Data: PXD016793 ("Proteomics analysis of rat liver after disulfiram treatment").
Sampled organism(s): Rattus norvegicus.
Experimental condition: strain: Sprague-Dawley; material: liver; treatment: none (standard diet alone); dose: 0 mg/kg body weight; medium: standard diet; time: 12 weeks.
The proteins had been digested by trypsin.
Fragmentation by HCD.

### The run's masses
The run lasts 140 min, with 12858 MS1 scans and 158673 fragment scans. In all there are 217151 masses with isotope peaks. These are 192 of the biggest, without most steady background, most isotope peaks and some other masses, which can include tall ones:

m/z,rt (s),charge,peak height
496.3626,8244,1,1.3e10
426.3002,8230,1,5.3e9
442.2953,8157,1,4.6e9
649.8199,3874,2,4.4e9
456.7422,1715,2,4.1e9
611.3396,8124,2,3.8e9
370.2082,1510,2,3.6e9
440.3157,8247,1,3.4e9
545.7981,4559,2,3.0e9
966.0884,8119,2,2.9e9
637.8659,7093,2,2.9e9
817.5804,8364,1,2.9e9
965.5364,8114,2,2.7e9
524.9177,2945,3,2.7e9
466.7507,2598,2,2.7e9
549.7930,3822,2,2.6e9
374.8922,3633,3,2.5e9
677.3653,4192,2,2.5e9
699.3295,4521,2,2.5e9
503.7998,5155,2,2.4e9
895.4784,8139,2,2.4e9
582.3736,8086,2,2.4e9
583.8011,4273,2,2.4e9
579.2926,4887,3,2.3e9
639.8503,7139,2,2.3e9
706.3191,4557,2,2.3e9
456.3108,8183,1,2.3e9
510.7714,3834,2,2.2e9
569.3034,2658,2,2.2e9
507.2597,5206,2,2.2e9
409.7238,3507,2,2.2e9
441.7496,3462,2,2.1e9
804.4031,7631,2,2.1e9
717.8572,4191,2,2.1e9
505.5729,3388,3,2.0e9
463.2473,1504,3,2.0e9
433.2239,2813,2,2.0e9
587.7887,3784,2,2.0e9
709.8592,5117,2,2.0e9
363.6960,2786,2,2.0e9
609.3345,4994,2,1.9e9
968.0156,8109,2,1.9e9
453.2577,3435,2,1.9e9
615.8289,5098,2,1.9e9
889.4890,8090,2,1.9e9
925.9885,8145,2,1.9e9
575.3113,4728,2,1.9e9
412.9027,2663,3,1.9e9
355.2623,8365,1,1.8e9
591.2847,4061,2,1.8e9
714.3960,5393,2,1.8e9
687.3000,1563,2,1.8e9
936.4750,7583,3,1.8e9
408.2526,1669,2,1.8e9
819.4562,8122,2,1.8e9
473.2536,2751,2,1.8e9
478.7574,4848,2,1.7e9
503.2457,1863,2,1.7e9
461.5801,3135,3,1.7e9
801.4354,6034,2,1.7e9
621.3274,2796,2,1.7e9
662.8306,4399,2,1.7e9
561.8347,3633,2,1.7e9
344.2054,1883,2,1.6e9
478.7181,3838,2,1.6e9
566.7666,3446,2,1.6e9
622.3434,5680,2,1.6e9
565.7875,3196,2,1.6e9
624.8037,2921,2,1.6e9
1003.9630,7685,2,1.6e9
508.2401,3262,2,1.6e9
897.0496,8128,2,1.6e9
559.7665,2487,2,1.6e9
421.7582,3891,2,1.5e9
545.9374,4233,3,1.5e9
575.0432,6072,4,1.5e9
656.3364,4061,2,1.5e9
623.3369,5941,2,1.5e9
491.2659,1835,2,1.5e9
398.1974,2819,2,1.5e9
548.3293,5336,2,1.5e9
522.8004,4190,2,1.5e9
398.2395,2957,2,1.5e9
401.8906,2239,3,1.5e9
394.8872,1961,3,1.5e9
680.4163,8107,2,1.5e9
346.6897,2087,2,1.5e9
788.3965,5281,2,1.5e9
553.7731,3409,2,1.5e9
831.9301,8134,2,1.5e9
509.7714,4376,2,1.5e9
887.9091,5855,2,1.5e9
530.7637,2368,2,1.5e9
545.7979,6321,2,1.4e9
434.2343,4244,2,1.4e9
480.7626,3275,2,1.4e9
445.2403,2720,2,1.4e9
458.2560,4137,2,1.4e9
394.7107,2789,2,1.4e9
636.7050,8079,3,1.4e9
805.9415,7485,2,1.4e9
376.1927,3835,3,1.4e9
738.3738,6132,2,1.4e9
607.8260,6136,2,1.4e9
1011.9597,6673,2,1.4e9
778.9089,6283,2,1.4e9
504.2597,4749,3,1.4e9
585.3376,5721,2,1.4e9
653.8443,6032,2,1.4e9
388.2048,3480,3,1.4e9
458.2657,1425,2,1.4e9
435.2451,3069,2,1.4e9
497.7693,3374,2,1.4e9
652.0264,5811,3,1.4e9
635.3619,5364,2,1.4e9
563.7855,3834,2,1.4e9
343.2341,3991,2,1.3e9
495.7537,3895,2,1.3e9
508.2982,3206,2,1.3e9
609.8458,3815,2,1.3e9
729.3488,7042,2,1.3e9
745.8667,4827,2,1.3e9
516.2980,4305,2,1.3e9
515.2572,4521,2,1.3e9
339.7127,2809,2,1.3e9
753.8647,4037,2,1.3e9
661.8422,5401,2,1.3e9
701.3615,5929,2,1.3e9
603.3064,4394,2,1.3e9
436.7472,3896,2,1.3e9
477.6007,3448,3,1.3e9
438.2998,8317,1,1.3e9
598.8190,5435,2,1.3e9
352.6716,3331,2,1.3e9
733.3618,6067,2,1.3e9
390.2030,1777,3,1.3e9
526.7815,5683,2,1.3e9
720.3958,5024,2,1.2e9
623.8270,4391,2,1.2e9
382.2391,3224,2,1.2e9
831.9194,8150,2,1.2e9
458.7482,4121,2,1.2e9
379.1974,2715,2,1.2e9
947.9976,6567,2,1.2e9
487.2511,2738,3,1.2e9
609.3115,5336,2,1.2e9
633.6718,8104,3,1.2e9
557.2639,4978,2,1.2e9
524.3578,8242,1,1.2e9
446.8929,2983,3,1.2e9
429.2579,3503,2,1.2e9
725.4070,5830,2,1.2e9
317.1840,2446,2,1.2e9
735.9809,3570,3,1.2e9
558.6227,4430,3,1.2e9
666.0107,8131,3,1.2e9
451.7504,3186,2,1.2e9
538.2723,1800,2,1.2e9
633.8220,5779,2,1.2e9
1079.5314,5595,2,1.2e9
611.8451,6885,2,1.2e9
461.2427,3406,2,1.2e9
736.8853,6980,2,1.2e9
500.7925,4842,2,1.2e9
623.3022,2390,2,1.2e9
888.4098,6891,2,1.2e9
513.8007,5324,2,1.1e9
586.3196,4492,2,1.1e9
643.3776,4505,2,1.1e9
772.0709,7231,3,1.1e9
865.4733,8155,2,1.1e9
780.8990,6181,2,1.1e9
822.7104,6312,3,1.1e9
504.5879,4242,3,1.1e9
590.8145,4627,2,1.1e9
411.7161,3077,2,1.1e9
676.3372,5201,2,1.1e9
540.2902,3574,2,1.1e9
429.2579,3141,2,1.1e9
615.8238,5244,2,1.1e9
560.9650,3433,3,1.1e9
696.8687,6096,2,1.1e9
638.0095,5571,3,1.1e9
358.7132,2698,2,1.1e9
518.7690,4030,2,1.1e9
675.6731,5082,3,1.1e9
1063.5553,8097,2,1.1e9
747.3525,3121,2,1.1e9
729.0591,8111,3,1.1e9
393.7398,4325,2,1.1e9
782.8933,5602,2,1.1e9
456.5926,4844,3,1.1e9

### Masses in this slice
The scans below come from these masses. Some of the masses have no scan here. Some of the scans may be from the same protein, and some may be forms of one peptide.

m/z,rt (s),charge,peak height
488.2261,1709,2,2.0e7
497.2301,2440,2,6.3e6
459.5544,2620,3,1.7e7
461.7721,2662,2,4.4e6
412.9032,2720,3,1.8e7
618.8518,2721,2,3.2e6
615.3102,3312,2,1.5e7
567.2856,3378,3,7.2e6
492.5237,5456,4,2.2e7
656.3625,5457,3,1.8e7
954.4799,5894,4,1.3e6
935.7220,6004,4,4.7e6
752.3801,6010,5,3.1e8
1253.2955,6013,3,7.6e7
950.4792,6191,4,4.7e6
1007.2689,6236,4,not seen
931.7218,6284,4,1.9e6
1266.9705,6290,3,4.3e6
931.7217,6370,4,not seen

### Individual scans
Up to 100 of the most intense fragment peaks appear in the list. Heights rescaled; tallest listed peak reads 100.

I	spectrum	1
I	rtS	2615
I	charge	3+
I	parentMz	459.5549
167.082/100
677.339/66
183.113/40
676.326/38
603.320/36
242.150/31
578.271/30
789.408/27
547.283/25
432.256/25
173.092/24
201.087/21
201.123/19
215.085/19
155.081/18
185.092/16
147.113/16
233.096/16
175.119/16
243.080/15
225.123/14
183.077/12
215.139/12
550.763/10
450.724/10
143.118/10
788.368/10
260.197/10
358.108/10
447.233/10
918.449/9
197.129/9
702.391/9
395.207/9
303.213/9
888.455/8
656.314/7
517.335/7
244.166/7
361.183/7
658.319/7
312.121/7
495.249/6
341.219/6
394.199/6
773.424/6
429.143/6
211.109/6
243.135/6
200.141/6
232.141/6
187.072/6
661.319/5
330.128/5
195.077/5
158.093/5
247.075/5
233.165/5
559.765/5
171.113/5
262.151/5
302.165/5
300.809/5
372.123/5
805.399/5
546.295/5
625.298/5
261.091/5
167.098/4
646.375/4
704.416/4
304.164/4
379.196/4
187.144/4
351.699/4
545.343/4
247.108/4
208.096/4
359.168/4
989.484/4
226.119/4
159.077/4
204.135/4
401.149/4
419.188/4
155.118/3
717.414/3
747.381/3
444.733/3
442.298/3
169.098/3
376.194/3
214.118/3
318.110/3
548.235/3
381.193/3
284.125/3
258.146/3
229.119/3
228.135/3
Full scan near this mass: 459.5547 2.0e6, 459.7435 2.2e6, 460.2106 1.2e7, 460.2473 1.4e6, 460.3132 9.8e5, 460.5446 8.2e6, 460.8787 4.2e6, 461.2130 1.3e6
ID: EVEMDAVGK[+57.0215]EGR
ID confidence: 0.40
Other possibilities: -
Ions assigned: 158.093 = y1-NH3, 175.119 = y1, 201.123 = a2, 211.109 = b2-H2O, 229.119 = b2, 232.141 = y2, 302.165 = y5++, 351.699 = y6++, 361.183 = y3, 444.733 = y8++, 546.295 = y4, 603.320 = y5, 702.391 = y6, 773.424 = y7, 888.455 = y8

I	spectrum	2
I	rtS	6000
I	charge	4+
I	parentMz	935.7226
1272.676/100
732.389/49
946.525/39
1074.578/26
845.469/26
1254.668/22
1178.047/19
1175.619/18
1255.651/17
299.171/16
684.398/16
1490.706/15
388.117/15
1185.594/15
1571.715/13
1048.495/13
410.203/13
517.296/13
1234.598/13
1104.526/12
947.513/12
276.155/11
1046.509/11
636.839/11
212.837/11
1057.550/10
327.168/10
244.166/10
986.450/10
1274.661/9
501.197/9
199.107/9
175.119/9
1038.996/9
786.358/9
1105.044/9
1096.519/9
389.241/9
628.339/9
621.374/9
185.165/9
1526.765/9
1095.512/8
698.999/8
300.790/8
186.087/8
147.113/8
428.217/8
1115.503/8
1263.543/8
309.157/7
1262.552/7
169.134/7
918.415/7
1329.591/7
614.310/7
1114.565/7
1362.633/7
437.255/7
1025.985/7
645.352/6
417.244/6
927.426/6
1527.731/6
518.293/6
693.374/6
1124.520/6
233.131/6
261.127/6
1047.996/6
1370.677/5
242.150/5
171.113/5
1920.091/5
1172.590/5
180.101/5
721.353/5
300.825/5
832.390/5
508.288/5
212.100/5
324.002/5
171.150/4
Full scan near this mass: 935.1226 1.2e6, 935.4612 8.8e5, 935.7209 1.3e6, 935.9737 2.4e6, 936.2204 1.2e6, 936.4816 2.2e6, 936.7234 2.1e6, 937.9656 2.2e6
ID: VISHAISEHVED[-18.0106]AGVHSGDATLM[+15.9949]LPTQTISQGAIEK
ID confidence: 0.45
Other possibilities: VISHAIS[-18.0106]EHVEDAGVHSGDATLM[+15.9949]LPTQTISQGAIEK (confidence 0.15); VISHAISEHVE[-18.0106]DAGVHSGDATLM[+15.9949]LPTQTISQGAIEK (confidence 0.10); VISHAISE[-18.0106]HVEDAGVHSGDATLM[+15.9949]LPTQTISQGAIEK (confidence 0.10)
Ions assigned (best match): 147.113 = y1, 171.113 = int PT-CO, 185.165 = a2, 186.087 = int QG, 199.107 = int PT, 233.131 = int LM[+15.9949]-CO, 242.150 = int GAI, 261.127 = int LM[+15.9949], 276.155 = y2, 309.157 = int PTQ-H2O, 327.168 = int PTQ, 389.241 = y3, 437.255 = b4, 508.288 = b5, 517.296 = y5, 621.374 = b6, 628.339 = y6-NH3, 636.839 = y12++, 645.352 = y6, 693.374 = y13++, 698.999 = b21+++, 732.389 = y7, 845.469 = y8, 946.525 = y9, 1038.996 = b21-H2O++, 1047.996 = b21++, 1048.495 = b21++ iso1, 1057.550 = y10-NH3, 1074.578 = y10, 1095.512 = b22-H2O++, 1104.526 = b22++, 1175.619 = y11, 1178.047 = b23++, 1185.594 = y23++, 1234.598 = b24++, 1254.668 = y12-H2O, 1255.651 = y12-NH3, 1272.676 = y12, 1370.677 = b13, 1526.765 = b15

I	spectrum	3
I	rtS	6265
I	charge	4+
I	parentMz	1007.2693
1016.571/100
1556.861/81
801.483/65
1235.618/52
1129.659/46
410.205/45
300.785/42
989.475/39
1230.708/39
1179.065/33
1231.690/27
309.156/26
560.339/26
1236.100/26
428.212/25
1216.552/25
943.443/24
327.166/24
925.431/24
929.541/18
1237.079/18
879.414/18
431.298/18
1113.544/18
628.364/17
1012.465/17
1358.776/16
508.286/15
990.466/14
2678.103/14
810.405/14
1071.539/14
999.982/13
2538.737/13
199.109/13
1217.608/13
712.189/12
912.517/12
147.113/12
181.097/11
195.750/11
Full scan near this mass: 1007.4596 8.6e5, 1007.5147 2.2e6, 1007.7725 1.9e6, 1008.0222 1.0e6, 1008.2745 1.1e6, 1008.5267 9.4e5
ID: VISHAISEHVEDAGVHSGDATLMLPTQTISQGAIEK[+57.0215]VK
ID confidence: 0.40
Other possibilities: -
Ions assigned: 147.113 = y1, 181.097 = int PT-H2O, 199.109 = int PT, 309.156 = int PTQ-H2O, 327.166 = int PTQ, 428.212 = int PTQT, 431.298 = y3, 508.286 = b5, 560.339 = y4, 801.483 = y7, 912.517 = y8-NH3, 929.541 = y8, 1016.571 = y9, 1113.544 = b22++, 1129.659 = y10, 1179.065 = b23++, 1230.708 = y11, 1235.618 = b24++, 1358.776 = y12, 1556.861 = y14

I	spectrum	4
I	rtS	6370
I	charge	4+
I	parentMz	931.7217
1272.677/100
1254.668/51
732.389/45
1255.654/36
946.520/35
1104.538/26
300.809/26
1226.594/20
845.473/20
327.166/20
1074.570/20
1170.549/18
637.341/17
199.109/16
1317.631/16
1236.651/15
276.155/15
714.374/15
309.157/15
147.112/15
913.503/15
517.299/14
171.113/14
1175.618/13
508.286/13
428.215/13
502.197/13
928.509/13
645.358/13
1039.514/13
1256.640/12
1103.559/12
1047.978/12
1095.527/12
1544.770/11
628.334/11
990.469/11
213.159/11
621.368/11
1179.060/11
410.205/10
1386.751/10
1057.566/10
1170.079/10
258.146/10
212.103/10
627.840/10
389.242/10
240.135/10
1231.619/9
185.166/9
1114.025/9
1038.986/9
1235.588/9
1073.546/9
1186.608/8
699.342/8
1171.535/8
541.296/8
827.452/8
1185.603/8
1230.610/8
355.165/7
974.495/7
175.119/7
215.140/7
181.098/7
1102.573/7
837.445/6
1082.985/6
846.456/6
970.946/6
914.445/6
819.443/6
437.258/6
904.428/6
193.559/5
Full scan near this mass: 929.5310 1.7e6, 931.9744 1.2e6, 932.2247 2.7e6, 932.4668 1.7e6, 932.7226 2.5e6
ID: VISHAISEHVEDAGVHSGDAT[-18.0106]LMLPTQTISQGAIEK
ID confidence: 0.40
Other possibilities: VISHAISEHVEDAGVHSGD[-18.0106]ATLMLPTQTISQGAIEK (confidence 0.25); VISHAISEHVEDAGVHS[-18.0106]GDATLMLPTQTISQGAIEK (confidence 0.10)
Ions assigned (best match): 147.112 = y1, 171.113 = int PT-CO, 181.098 = int PT-H2O, 185.166 = a2, 199.109 = int PT, 213.159 = b2, 215.140 = int TI, 258.146 = y2-H2O, 276.155 = y2, 309.157 = int PTQ-H2O, 327.166 = int PTQ, 389.242 = y3, 428.215 = int PTQT, 437.258 = b4, 508.286 = b5, 517.299 = y5, 541.296 = int PTQTI, 621.368 = b6, 627.840 = y12-H2O++, 628.334 = y6-NH3, 645.358 = y6, 714.374 = y7-H2O, 732.389 = y7, 819.443 = b8-H2O, 827.452 = y8-H2O, 837.445 = b8, 845.473 = y8, 904.428 = b18-H2O++, 928.509 = y9-H2O, 946.520 = y9, 970.946 = b19++, 974.495 = b9, 1038.986 = b21-H2O++, 1047.978 = b21++, 1057.566 = y10-NH3, 1074.570 = y10, 1095.527 = b22-H2O++, 1104.538 = b22++, 1175.618 = y11, 1226.594 = b24++, 1254.668 = y12-H2O, 1255.654 = y12-NH3, 1272.677 = y12, 1317.631 = b12, 1544.770 = b15

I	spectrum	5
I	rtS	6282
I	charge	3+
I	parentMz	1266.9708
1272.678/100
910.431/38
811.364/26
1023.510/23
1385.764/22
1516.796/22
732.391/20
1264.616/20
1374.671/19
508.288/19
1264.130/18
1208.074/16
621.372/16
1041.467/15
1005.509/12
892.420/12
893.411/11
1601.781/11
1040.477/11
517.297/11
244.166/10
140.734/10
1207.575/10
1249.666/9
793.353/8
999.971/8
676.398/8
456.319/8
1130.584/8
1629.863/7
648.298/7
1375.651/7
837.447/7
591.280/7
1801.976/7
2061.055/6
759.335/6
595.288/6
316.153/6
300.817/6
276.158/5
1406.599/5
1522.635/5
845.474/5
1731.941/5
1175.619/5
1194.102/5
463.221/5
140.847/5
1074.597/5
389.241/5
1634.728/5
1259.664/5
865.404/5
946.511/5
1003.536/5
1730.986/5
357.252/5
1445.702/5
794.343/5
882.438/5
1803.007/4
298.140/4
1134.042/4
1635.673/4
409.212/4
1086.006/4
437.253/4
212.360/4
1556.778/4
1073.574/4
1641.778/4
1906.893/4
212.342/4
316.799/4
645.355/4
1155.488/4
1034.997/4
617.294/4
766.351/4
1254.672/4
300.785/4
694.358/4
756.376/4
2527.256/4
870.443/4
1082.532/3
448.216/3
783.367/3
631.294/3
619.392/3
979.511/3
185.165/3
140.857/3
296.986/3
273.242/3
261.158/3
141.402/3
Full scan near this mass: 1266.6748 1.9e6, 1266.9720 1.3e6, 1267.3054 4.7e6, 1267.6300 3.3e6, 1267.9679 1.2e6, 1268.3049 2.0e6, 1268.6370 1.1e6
ID: VISHAISEH[+57.0215]VEDAGVHSGDATLMLPTQTISQGAIEK
ID confidence: 0.55
Other possibilities: VISHAISEHVE[+57.0215]DAGVHSGDATLMLPTQTISQGAIEK (confidence 0.10); VISHAISEHVED[+57.0215]AGVHSGDATLMLPTQTISQGAIEK (confidence 0.05)
Ions assigned (best match): 185.165 = a2, 276.158 = y2, 389.241 = y3, 437.253 = b4, 508.288 = b5, 517.297 = y5, 621.372 = b6, 645.355 = y6, 732.391 = y7, 837.447 = b8, 845.474 = y8, 946.511 = y9, 1034.997 = b20++, 1074.597 = y10, 1130.584 = b10, 1175.619 = y11, 1207.575 = b23++, 1208.074 = b23++ iso1, 1254.672 = y12-H2O, 1264.130 = b24++, 1272.678 = y12, 1374.671 = b12, 1385.764 = y13, 1445.702 = b13, 1516.796 = y14, 1601.781 = b15, 1629.863 = y15, 1641.778 = b31++, 1801.976 = y17, 2061.055 = y20, 2527.256 = b24

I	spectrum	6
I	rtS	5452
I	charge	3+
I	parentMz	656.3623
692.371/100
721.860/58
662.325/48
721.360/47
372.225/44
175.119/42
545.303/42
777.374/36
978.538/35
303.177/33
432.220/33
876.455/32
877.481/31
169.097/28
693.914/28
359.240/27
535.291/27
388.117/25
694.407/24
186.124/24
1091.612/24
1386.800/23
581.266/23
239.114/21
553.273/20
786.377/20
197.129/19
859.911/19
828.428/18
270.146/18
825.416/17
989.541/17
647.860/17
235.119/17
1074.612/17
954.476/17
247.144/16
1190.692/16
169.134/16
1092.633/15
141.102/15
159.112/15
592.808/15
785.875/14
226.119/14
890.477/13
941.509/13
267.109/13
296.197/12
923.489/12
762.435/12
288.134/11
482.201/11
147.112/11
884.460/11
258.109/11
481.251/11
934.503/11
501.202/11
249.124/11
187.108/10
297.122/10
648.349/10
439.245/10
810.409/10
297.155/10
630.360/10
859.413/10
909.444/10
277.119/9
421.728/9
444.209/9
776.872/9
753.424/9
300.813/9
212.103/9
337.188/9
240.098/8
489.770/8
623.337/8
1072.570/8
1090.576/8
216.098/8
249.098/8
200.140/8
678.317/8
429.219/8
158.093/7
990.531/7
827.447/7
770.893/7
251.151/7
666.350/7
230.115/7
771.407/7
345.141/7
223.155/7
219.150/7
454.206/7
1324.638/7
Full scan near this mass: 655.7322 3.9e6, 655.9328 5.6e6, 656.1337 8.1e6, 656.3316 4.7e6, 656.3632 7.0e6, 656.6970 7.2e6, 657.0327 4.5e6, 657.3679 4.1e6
ID: VSQEHPVVLTK[+57.0215]FIEGAR
ID confidence: 0.90
Other possibilities: -
Ions assigned: 158.093 = y1-NH3, 159.112 = a2, 169.097 = b2-H2O, 169.134 = int PV-CO, 175.119 = y1, 187.108 = b2, 197.129 = int PV, 216.098 = int SQ, 230.115 = int QE-CO, 235.119 = int HP, 239.114 = int EH-CO, 240.098 = int QE-H2O, 249.098 = int EH-H2O, 258.109 = int QE, 267.109 = int EH, 296.197 = int PVV, 297.155 = b3-H2O, 303.177 = y3, 345.141 = int SQE, 432.220 = y4, 439.245 = y7++, 444.209 = b4, 481.251 = y8-NH3++, 482.201 = int SQEH, 489.770 = y8++, 545.303 = y5, 553.273 = a5, 581.266 = b5, 623.337 = y16+++, 678.317 = b6, 692.371 = y6, 693.914 = y12++, 753.424 = y13-H2O++, 762.435 = y13++, 876.455 = b8, 877.481 = y7, 934.503 = y16++, 978.538 = y8, 989.541 = b9, 1072.570 = b10-H2O, 1090.576 = b10, 1091.612 = y9, 1190.692 = y10, 1386.800 = y12

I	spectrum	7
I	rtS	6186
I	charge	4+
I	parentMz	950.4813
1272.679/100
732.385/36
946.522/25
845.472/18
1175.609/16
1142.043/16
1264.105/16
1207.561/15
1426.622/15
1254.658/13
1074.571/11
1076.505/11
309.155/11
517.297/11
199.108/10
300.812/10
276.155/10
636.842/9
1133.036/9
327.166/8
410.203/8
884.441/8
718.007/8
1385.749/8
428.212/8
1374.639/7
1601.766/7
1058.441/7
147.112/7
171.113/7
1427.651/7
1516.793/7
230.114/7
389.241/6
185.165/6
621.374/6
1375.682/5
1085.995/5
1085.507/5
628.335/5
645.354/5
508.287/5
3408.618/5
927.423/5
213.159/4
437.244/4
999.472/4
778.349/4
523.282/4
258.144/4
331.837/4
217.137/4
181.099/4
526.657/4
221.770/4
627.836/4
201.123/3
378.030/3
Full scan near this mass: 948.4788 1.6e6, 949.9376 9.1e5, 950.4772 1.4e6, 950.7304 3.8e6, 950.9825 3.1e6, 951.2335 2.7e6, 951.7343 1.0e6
ID: VISHAISEH[+57.0215]VEDAGVHSGDATLMLPTQTISQGAIEK
ID confidence: 0.50
Other possibilities: VISHAISEHVEDAGVH[+57.0215]SGDATLMLPTQTISQGAIEK (confidence 0.10)
Ions assigned (best match): 147.112 = y1, 171.113 = int PT-CO, 185.165 = a2, 199.108 = int PT, 201.123 = int IS, 213.159 = b2, 230.114 = int TQ, 258.144 = y2-H2O, 276.155 = y2, 309.155 = int PTQ-H2O, 327.166 = int PTQ, 389.241 = y3, 428.212 = int PTQT, 437.244 = b4, 508.287 = b5, 517.297 = y5, 621.374 = b6, 627.836 = y12-H2O++, 628.335 = y6-NH3, 636.842 = y12++, 645.354 = y6, 732.385 = y7, 845.472 = y8, 946.522 = y9, 999.472 = b19++, 1074.571 = y10, 1076.505 = b21-H2O++, 1085.507 = b21++, 1133.036 = b22-H2O++, 1142.043 = b22++, 1175.609 = y11, 1207.561 = b23++, 1254.658 = y12-H2O, 1264.105 = b24++, 1272.679 = y12, 1374.639 = b12, 1375.682 = y27-H2O++, 1385.749 = y13, 1516.793 = y14, 1601.766 = b15

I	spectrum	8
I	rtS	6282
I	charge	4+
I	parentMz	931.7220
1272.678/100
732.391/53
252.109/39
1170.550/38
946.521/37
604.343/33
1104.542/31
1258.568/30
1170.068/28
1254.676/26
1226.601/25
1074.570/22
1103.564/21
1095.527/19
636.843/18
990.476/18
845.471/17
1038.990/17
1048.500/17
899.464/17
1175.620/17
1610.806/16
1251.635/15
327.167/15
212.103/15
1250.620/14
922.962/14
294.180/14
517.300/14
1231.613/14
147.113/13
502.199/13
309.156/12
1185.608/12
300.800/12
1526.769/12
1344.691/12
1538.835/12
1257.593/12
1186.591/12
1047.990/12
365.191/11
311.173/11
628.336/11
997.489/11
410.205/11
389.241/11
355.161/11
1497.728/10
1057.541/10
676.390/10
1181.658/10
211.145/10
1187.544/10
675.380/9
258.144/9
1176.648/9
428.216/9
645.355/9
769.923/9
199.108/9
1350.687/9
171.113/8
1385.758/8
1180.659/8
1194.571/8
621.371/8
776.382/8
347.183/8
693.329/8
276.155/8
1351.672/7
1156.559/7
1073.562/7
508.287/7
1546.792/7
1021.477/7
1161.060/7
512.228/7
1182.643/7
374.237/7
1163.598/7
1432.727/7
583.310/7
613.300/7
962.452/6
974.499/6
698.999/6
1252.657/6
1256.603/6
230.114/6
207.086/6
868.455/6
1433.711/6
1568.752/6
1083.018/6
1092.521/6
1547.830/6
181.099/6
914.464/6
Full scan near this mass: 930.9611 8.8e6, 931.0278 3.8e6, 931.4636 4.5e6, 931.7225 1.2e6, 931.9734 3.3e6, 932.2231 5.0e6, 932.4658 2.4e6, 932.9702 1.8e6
ID: VISHAISEHVED[-18.0106]AGVHSGDATLMLPTQTISQGAIEK
ID confidence: 0.40
Other possibilities: VISHAISEHVEDAGVHSGD[-18.0106]ATLMLPTQTISQGAIEK (confidence 0.20); VISHAISEHVEDAGVHSGDAT[-18.0106]LMLPTQTISQGAIEK (confidence 0.10); VISHAISEHVE[-18.0106]DAGVHSGDATLMLPTQTISQGAIEK (confidence 0.10)
Ions assigned (best match): 147.113 = y1, 171.113 = int PT-CO, 181.099 = int PT-H2O, 199.108 = int PT, 211.145 = int LP, 212.103 = int TQ-H2O, 230.114 = int TQ, 258.144 = y2-H2O, 276.155 = y2, 309.156 = int PTQ-H2O, 327.167 = int PTQ, 365.191 = int AGVH, 389.241 = y3, 428.216 = int PTQT, 508.287 = b5, 517.300 = y5, 621.371 = b6, 628.336 = y6-NH3, 636.843 = y12++, 645.355 = y6, 698.999 = b21+++, 732.391 = y7, 845.471 = y8, 946.521 = y9, 974.499 = b9, 997.489 = b20++, 1038.990 = b21-H2O++, 1047.990 = b21++, 1048.500 = b21++ iso1, 1057.541 = y10-NH3, 1073.562 = b10, 1074.570 = y10, 1095.527 = b22-H2O++, 1104.542 = b22++, 1161.060 = b23-H2O++, 1170.068 = b23++, 1175.620 = y11, 1226.601 = b24++, 1254.676 = y12-H2O, 1272.678 = y12, 1385.758 = y13, 1526.769 = b15

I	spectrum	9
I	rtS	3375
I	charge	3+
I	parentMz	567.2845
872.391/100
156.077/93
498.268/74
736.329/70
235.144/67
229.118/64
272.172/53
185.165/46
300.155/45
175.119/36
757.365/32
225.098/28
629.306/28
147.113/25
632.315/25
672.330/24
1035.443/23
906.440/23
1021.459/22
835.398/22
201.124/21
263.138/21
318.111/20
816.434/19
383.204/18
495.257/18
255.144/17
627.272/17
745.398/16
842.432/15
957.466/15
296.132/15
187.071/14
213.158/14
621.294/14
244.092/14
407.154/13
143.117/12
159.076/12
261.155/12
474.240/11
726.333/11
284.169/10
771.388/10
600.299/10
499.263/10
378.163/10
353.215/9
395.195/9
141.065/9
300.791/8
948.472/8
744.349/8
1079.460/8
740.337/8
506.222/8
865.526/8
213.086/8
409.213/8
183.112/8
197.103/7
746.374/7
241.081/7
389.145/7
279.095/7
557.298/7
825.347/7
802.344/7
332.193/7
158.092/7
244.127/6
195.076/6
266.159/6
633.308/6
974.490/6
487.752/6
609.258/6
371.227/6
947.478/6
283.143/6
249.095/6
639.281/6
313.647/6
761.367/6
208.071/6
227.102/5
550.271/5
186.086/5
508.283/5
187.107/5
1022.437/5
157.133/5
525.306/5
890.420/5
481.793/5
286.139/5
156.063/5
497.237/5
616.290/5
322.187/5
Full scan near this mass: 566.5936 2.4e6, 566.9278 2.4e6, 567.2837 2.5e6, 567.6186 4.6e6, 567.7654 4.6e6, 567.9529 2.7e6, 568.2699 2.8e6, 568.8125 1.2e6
ID: VISHAISEHVEDAGVH
ID confidence: 0.99
Other possibilities: -
Ions assigned: 156.077 = y1, 185.165 = a2, 213.158 = b2, 255.144 = y2, 383.204 = y4, 487.752 = b9++, 508.283 = b5, 609.258 = y6-H2O, 627.272 = y6, 726.333 = y7, 744.349 = y14++, 974.490 = b9, 1079.460 = y10

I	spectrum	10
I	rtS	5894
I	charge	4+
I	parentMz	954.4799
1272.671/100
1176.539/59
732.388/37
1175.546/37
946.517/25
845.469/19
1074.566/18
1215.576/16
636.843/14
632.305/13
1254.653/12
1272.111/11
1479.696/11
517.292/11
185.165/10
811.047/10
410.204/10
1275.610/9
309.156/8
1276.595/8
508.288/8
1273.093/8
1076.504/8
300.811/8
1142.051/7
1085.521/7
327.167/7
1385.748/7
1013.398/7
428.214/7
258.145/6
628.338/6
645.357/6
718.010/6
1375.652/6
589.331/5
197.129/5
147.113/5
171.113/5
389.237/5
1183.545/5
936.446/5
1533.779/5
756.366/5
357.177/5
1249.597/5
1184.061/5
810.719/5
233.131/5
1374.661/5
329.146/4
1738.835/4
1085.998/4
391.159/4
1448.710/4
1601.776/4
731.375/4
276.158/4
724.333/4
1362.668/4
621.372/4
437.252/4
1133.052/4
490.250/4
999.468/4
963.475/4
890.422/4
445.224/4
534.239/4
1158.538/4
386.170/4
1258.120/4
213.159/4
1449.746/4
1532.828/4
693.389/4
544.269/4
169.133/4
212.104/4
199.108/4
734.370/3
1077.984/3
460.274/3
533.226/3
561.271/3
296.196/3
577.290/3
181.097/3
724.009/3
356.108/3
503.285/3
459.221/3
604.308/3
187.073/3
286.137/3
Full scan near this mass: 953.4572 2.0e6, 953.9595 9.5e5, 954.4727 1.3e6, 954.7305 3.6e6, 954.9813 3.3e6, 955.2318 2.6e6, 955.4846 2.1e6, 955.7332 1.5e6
ID: VISHAISEH[+57.0215]VEDAGVHSGDATLM[+15.9949]LPTQTISQGAIEK
ID confidence: 0.55
Other possibilities: VISHAISE[+57.0215]HVEDAGVHSGDATLM[+15.9949]LPTQTISQGAIEK (confidence 0.05); VISHAISEHVE[+57.0215]DAGVHSGDATLM[+15.9949]LPTQTISQGAIEK (confidence 0.05)
Ions assigned (best match): 147.113 = y1, 171.113 = int PT-CO, 181.097 = int PT-H2O, 185.165 = a2, 187.073 = int DA, 199.108 = int PT, 213.159 = b2, 258.145 = y2-H2O, 276.158 = y2, 309.156 = int PTQ-H2O, 327.167 = int PTQ, 389.237 = y3, 428.214 = int PTQT, 437.252 = b4, 460.274 = y4, 508.288 = b5, 517.292 = y5, 621.372 = b6, 628.338 = y6-NH3, 636.843 = y12++, 645.357 = y6, 693.389 = y13++, 724.009 = b21+++, 732.388 = y7, 810.719 = b23+++, 811.047 = b23+++ iso1, 845.469 = y8, 946.517 = y9, 999.468 = b19++, 1074.566 = y10, 1076.504 = b21-H2O++, 1085.521 = b21++, 1133.052 = b22-H2O++, 1142.051 = b22++, 1215.576 = b23++, 1254.653 = y12-H2O, 1272.111 = b24++, 1272.671 = y12, 1374.661 = b12, 1385.748 = y13, 1532.828 = y14, 1601.776 = b15, 1738.835 = b16

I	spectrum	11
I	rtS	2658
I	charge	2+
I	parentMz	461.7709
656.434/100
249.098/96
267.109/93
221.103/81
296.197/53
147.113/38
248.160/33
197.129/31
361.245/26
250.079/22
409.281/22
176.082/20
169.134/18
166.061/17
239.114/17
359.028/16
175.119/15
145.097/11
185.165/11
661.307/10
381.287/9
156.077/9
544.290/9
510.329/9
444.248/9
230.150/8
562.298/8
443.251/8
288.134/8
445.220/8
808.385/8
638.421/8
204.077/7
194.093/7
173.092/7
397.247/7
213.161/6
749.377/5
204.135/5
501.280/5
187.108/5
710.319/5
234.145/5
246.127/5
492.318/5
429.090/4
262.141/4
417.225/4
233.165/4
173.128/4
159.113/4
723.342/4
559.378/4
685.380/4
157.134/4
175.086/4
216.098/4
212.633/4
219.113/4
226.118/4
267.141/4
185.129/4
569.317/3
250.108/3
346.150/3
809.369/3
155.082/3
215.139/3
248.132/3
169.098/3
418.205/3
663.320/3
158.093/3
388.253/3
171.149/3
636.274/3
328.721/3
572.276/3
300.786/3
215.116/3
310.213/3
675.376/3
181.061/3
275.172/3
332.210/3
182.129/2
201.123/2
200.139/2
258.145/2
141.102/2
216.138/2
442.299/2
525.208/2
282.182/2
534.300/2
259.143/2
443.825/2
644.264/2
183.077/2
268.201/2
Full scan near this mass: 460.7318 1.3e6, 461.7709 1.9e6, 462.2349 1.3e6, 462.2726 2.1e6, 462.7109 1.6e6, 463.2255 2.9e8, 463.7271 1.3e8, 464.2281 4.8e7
ID: EHPVVLTK
ID confidence: 0.99
Other possibilities: -
Ions assigned: 147.113 = y1, 169.134 = int PV-CO, 185.165 = int VL-CO, 197.129 = int PV, 213.161 = int VL, 215.139 = int LT, 230.150 = y2-H2O, 239.114 = a2, 248.160 = y2, 249.098 = b2-H2O, 267.109 = b2, 296.197 = int PVV, 328.721 = y6++, 346.150 = b3-H2O, 361.245 = y3, 397.247 = y7++, 409.281 = int PVVL, 442.299 = y4-H2O, 445.220 = b4-H2O, 510.329 = int PVVLT, 534.300 = a5, 544.290 = b5-H2O, 559.378 = y5, 562.298 = b5, 638.421 = y6-H2O, 656.434 = y6, 675.376 = b6

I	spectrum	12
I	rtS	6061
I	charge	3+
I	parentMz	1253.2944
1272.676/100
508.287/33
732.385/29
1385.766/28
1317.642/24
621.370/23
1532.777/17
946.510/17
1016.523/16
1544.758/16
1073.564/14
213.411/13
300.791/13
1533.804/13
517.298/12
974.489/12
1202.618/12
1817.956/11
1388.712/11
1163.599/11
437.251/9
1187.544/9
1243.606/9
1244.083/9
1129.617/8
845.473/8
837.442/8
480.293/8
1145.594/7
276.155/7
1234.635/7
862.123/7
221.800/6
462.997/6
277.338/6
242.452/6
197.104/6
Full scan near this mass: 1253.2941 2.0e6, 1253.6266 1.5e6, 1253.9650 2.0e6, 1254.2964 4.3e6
ID: VISHAISEHVEDAGVHSGDATLM[+15.9949]LPTQTISQGAIEK
ID confidence: 0.99
Other possibilities: -
Ions assigned: 276.155 = y2, 437.251 = b4, 480.293 = a5, 508.287 = b5, 517.298 = y5, 621.370 = b6, 732.385 = y7, 837.442 = b8, 845.473 = y8, 946.510 = y9, 974.489 = b9, 1073.564 = b10, 1202.618 = b11, 1243.606 = b24++, 1272.676 = y12, 1317.642 = b12, 1385.766 = y13, 1532.777 = y14, 1544.758 = b15, 1817.956 = y17

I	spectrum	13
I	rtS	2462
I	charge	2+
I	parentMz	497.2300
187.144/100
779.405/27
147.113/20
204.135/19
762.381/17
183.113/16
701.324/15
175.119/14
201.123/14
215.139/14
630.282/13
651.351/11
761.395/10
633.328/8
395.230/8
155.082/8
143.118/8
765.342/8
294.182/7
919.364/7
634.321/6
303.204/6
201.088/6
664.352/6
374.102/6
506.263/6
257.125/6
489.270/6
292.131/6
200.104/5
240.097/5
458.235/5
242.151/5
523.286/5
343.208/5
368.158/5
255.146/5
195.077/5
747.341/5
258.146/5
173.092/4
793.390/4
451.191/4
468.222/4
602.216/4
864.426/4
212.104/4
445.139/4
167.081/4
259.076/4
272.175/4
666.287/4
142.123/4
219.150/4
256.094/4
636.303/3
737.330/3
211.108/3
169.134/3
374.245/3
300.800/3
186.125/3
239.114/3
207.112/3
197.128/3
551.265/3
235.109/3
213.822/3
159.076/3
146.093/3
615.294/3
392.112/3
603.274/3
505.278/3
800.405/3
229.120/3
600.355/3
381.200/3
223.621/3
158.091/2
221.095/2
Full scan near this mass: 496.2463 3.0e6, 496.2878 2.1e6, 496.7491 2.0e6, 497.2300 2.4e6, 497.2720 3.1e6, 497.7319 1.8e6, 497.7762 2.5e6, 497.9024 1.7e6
ID: EVEM[+15.9949]DAVGK
ID confidence: 0.99
Other possibilities: -
Ions assigned: 147.113 = y1, 186.125 = y2-H2O, 201.123 = a2, 204.135 = y2, 211.108 = b2-H2O, 229.120 = b2, 303.204 = y3, 374.245 = y4, 489.270 = y5, 602.216 = b5-H2O, 636.303 = y6, 747.341 = y7-H2O, 765.342 = y7, 864.426 = y8

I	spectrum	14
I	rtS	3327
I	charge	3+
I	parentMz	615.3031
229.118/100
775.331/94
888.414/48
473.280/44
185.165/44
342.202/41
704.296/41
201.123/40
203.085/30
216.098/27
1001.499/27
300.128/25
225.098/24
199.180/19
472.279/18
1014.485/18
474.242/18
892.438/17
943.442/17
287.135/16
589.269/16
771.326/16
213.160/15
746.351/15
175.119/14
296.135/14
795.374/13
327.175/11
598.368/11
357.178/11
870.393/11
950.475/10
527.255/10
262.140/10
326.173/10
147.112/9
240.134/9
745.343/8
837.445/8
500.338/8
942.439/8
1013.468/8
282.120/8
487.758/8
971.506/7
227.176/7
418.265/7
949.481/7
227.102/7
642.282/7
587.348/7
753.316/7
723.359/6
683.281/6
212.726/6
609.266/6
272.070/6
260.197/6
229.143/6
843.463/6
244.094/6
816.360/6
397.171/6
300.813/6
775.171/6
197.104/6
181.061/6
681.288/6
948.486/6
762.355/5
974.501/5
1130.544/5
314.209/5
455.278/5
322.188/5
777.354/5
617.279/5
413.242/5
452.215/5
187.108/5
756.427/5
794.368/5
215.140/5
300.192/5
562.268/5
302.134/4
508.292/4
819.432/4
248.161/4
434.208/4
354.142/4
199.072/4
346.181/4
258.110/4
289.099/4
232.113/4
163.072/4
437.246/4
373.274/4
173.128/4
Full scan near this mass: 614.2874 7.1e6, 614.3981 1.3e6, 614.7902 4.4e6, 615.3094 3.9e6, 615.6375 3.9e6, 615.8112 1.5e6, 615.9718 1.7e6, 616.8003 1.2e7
Relative to scan 9, this peptide measures about 144.06 Da heavier. The peaks in common include scan 9's b2, b5, b9 and b9++. Shifted by that mass, divided by the ion's charge: that scan's y1 to 300.128 (y3 here), y4 to 527.255 (y6 here), y6 to 771.326 (y8 here), y7 to 870.393 (y9 here), y14++ to 816.360 (y16++ here).
ID: VISHAISEHVEDAGVHSG
ID confidence: 0.99
Other possibilities: -
Ions assigned: 163.072 = y2, 185.165 = a2, 213.160 = b2, 282.120 = y3-H2O, 300.128 = y3, 300.192 = b3, 437.246 = b4, 487.758 = b9++, 508.292 = b5, 527.255 = y6, 642.282 = y7, 723.359 = b14++, 753.316 = y8-H2O, 771.326 = y8, 816.360 = y16++, 819.432 = b8-H2O, 837.445 = b8, 870.393 = y9, 974.501 = b9

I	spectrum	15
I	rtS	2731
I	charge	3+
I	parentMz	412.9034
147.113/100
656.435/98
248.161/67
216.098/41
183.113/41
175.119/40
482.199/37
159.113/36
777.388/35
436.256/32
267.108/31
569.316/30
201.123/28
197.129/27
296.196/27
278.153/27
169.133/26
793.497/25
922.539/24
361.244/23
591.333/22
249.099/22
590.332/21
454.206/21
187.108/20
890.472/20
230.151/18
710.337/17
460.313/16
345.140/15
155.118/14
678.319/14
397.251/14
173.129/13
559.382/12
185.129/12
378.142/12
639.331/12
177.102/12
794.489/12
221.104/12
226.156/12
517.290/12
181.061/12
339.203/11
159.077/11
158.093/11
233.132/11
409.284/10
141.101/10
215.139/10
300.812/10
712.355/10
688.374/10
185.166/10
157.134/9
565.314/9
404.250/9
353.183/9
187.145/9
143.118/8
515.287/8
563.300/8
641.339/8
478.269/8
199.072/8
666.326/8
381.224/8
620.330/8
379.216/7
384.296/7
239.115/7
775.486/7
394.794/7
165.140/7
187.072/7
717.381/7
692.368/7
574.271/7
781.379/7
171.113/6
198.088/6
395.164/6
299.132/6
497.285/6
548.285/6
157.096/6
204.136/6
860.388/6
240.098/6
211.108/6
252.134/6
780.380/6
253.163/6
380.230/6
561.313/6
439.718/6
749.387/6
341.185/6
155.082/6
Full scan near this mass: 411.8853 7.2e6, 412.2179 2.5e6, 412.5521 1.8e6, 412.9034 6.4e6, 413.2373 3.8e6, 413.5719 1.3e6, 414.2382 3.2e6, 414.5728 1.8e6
Relative to scan 11, the neutral mass is about 314.16 Da heavier. Shared peaks include scan 11's y1, y2, y3, y5, y6 and y7++.
ID: VSQEHPVVLTK
ID confidence: 0.99
Other possibilities: -
Ions assigned: 147.113 = y1, 159.113 = a2, 187.108 = b2, 230.151 = y2-H2O, 248.161 = y2, 296.196 = int PVV, 345.140 = int SQE, 361.244 = y3, 397.251 = y7++, 409.284 = int PVVL, 460.313 = y4, 482.199 = int SQEH, 517.290 = y9-NH3++, 559.382 = y5, 569.316 = y10++, 656.435 = y6, 678.319 = b6, 775.486 = y7-H2O, 777.388 = b7, 793.497 = y7, 922.539 = y8

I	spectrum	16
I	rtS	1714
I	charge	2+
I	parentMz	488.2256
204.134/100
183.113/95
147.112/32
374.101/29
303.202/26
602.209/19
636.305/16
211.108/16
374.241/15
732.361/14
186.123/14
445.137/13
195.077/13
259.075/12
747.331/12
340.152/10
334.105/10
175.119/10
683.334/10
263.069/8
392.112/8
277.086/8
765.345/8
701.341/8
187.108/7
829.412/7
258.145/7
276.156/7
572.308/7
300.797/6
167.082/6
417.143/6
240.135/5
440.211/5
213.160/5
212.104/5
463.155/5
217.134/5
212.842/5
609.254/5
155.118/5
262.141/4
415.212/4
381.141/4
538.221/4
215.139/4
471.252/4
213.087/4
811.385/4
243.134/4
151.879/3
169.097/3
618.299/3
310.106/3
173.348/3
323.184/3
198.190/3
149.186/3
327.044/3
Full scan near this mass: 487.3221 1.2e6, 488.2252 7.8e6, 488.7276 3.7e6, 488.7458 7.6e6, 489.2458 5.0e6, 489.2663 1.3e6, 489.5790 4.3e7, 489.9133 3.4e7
Relative to scan 13, the neutral mass is about 18.01 Da lighter. Shared peaks include that scan's y1, y2, y3, y4, y6 and y7. Shifted by that mass: scan 13's b2 to 211.108.
ID: [-18.0106]-EVEM[+15.9949]DAVGK
ID confidence: 0.75
Other possibilities: -
Ions assigned: 147.112 = y1, 183.113 = a2, 186.123 = y2-H2O, 187.108 = y2-NH3, 204.134 = y2, 211.108 = b2, 259.075 = int EM[+15.9949]-H2O, 263.069 = int M[+15.9949]D, 277.086 = int EM[+15.9949], 303.202 = y3, 334.105 = int M[+15.9949]DA, 340.152 = b3, 374.101 = int EM[+15.9949]D-H2O, 374.241 = y4, 392.112 = int EM[+15.9949]D, 471.252 = y5-H2O, 572.308 = y6-CH4SO, 602.209 = b5, 609.254 = b6-CH4SO, 618.299 = y6-H2O, 636.305 = y6, 747.331 = y7-H2O, 765.345 = y7

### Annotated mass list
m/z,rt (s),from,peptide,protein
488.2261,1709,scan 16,[-18.0106]-EVEM[+15.9949]DAVGK (uncertain),"Cps1, if the peptide is right"
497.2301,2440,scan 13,EVEM[+15.9949]DAVGK,Cps1
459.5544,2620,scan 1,EVEMDAVGK[+57.0215]EGR (only a guess),"Cps1, if the peptide is right"
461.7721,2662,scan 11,EHPVVLTK,Cps1
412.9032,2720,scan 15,VSQEHPVVLTK,Cps1
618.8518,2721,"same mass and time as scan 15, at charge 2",VSQEHPVVLTK,Cps1
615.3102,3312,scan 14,VISHAISEHVEDAGVHSG,Cps1
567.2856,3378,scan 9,VISHAISEHVEDAGVH,Cps1
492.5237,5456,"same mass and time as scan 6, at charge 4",VSQEHPVVLTK[+57.0215]FIEGAR,Cps1
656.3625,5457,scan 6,VSQEHPVVLTK[+57.0215]FIEGAR,Cps1
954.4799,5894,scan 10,VISHAISEH[+57.0215]VEDAGVHSGDATLM[+15.9949]LPTQTISQGAIEK (uncertain),"Cps1, if the peptide is right"
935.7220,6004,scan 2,VISHAISEHVED[-18.0106]AGVHSGDATLM[+15.9949]LPTQTISQGAIEK (site uncertain),Cps1
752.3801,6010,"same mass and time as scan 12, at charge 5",VISHAISEHVEDAGVHSGDATLM[+15.9949]LPTQTISQGAIEK,Cps1
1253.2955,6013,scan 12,VISHAISEHVEDAGVHSGDATLM[+15.9949]LPTQTISQGAIEK,Cps1
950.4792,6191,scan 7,VISHAISEH[+57.0215]VEDAGVHSGDATLMLPTQTISQGAIEK (uncertain),"Cps1, if the peptide is right"
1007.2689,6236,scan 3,VISHAISEHVEDAGVHSGDATLMLPTQTISQGAIEK[+57.0215]VK (only a guess),"Cps1, if the peptide is right"
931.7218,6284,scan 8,VISHAISEHVED[-18.0106]AGVHSGDATLMLPTQTISQGAIEK (only a guess),"Cps1, if the peptide is right"
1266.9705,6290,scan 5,VISHAISEH[+57.0215]VEDAGVHSGDATLMLPTQTISQGAIEK (uncertain),"Cps1, if the peptide is right"
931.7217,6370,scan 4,VISHAISEHVEDAGVHSGDAT[-18.0106]LMLPTQTISQGAIEK (only a guess),"Cps1, if the peptide is right"

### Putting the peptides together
- Scans 2, 6, 9, 11, 12, 13, 14 and 15: 7 peptides of Carbamoyl-phosphate synthase [ammonia], mitochondrial (Cps1, P07756). These scans cover residues 1158-1183 and 1187-1222 of its 1500 residues. Scans 1, 3, 4, 5, 7, 8, 10 and 16 may belong here too.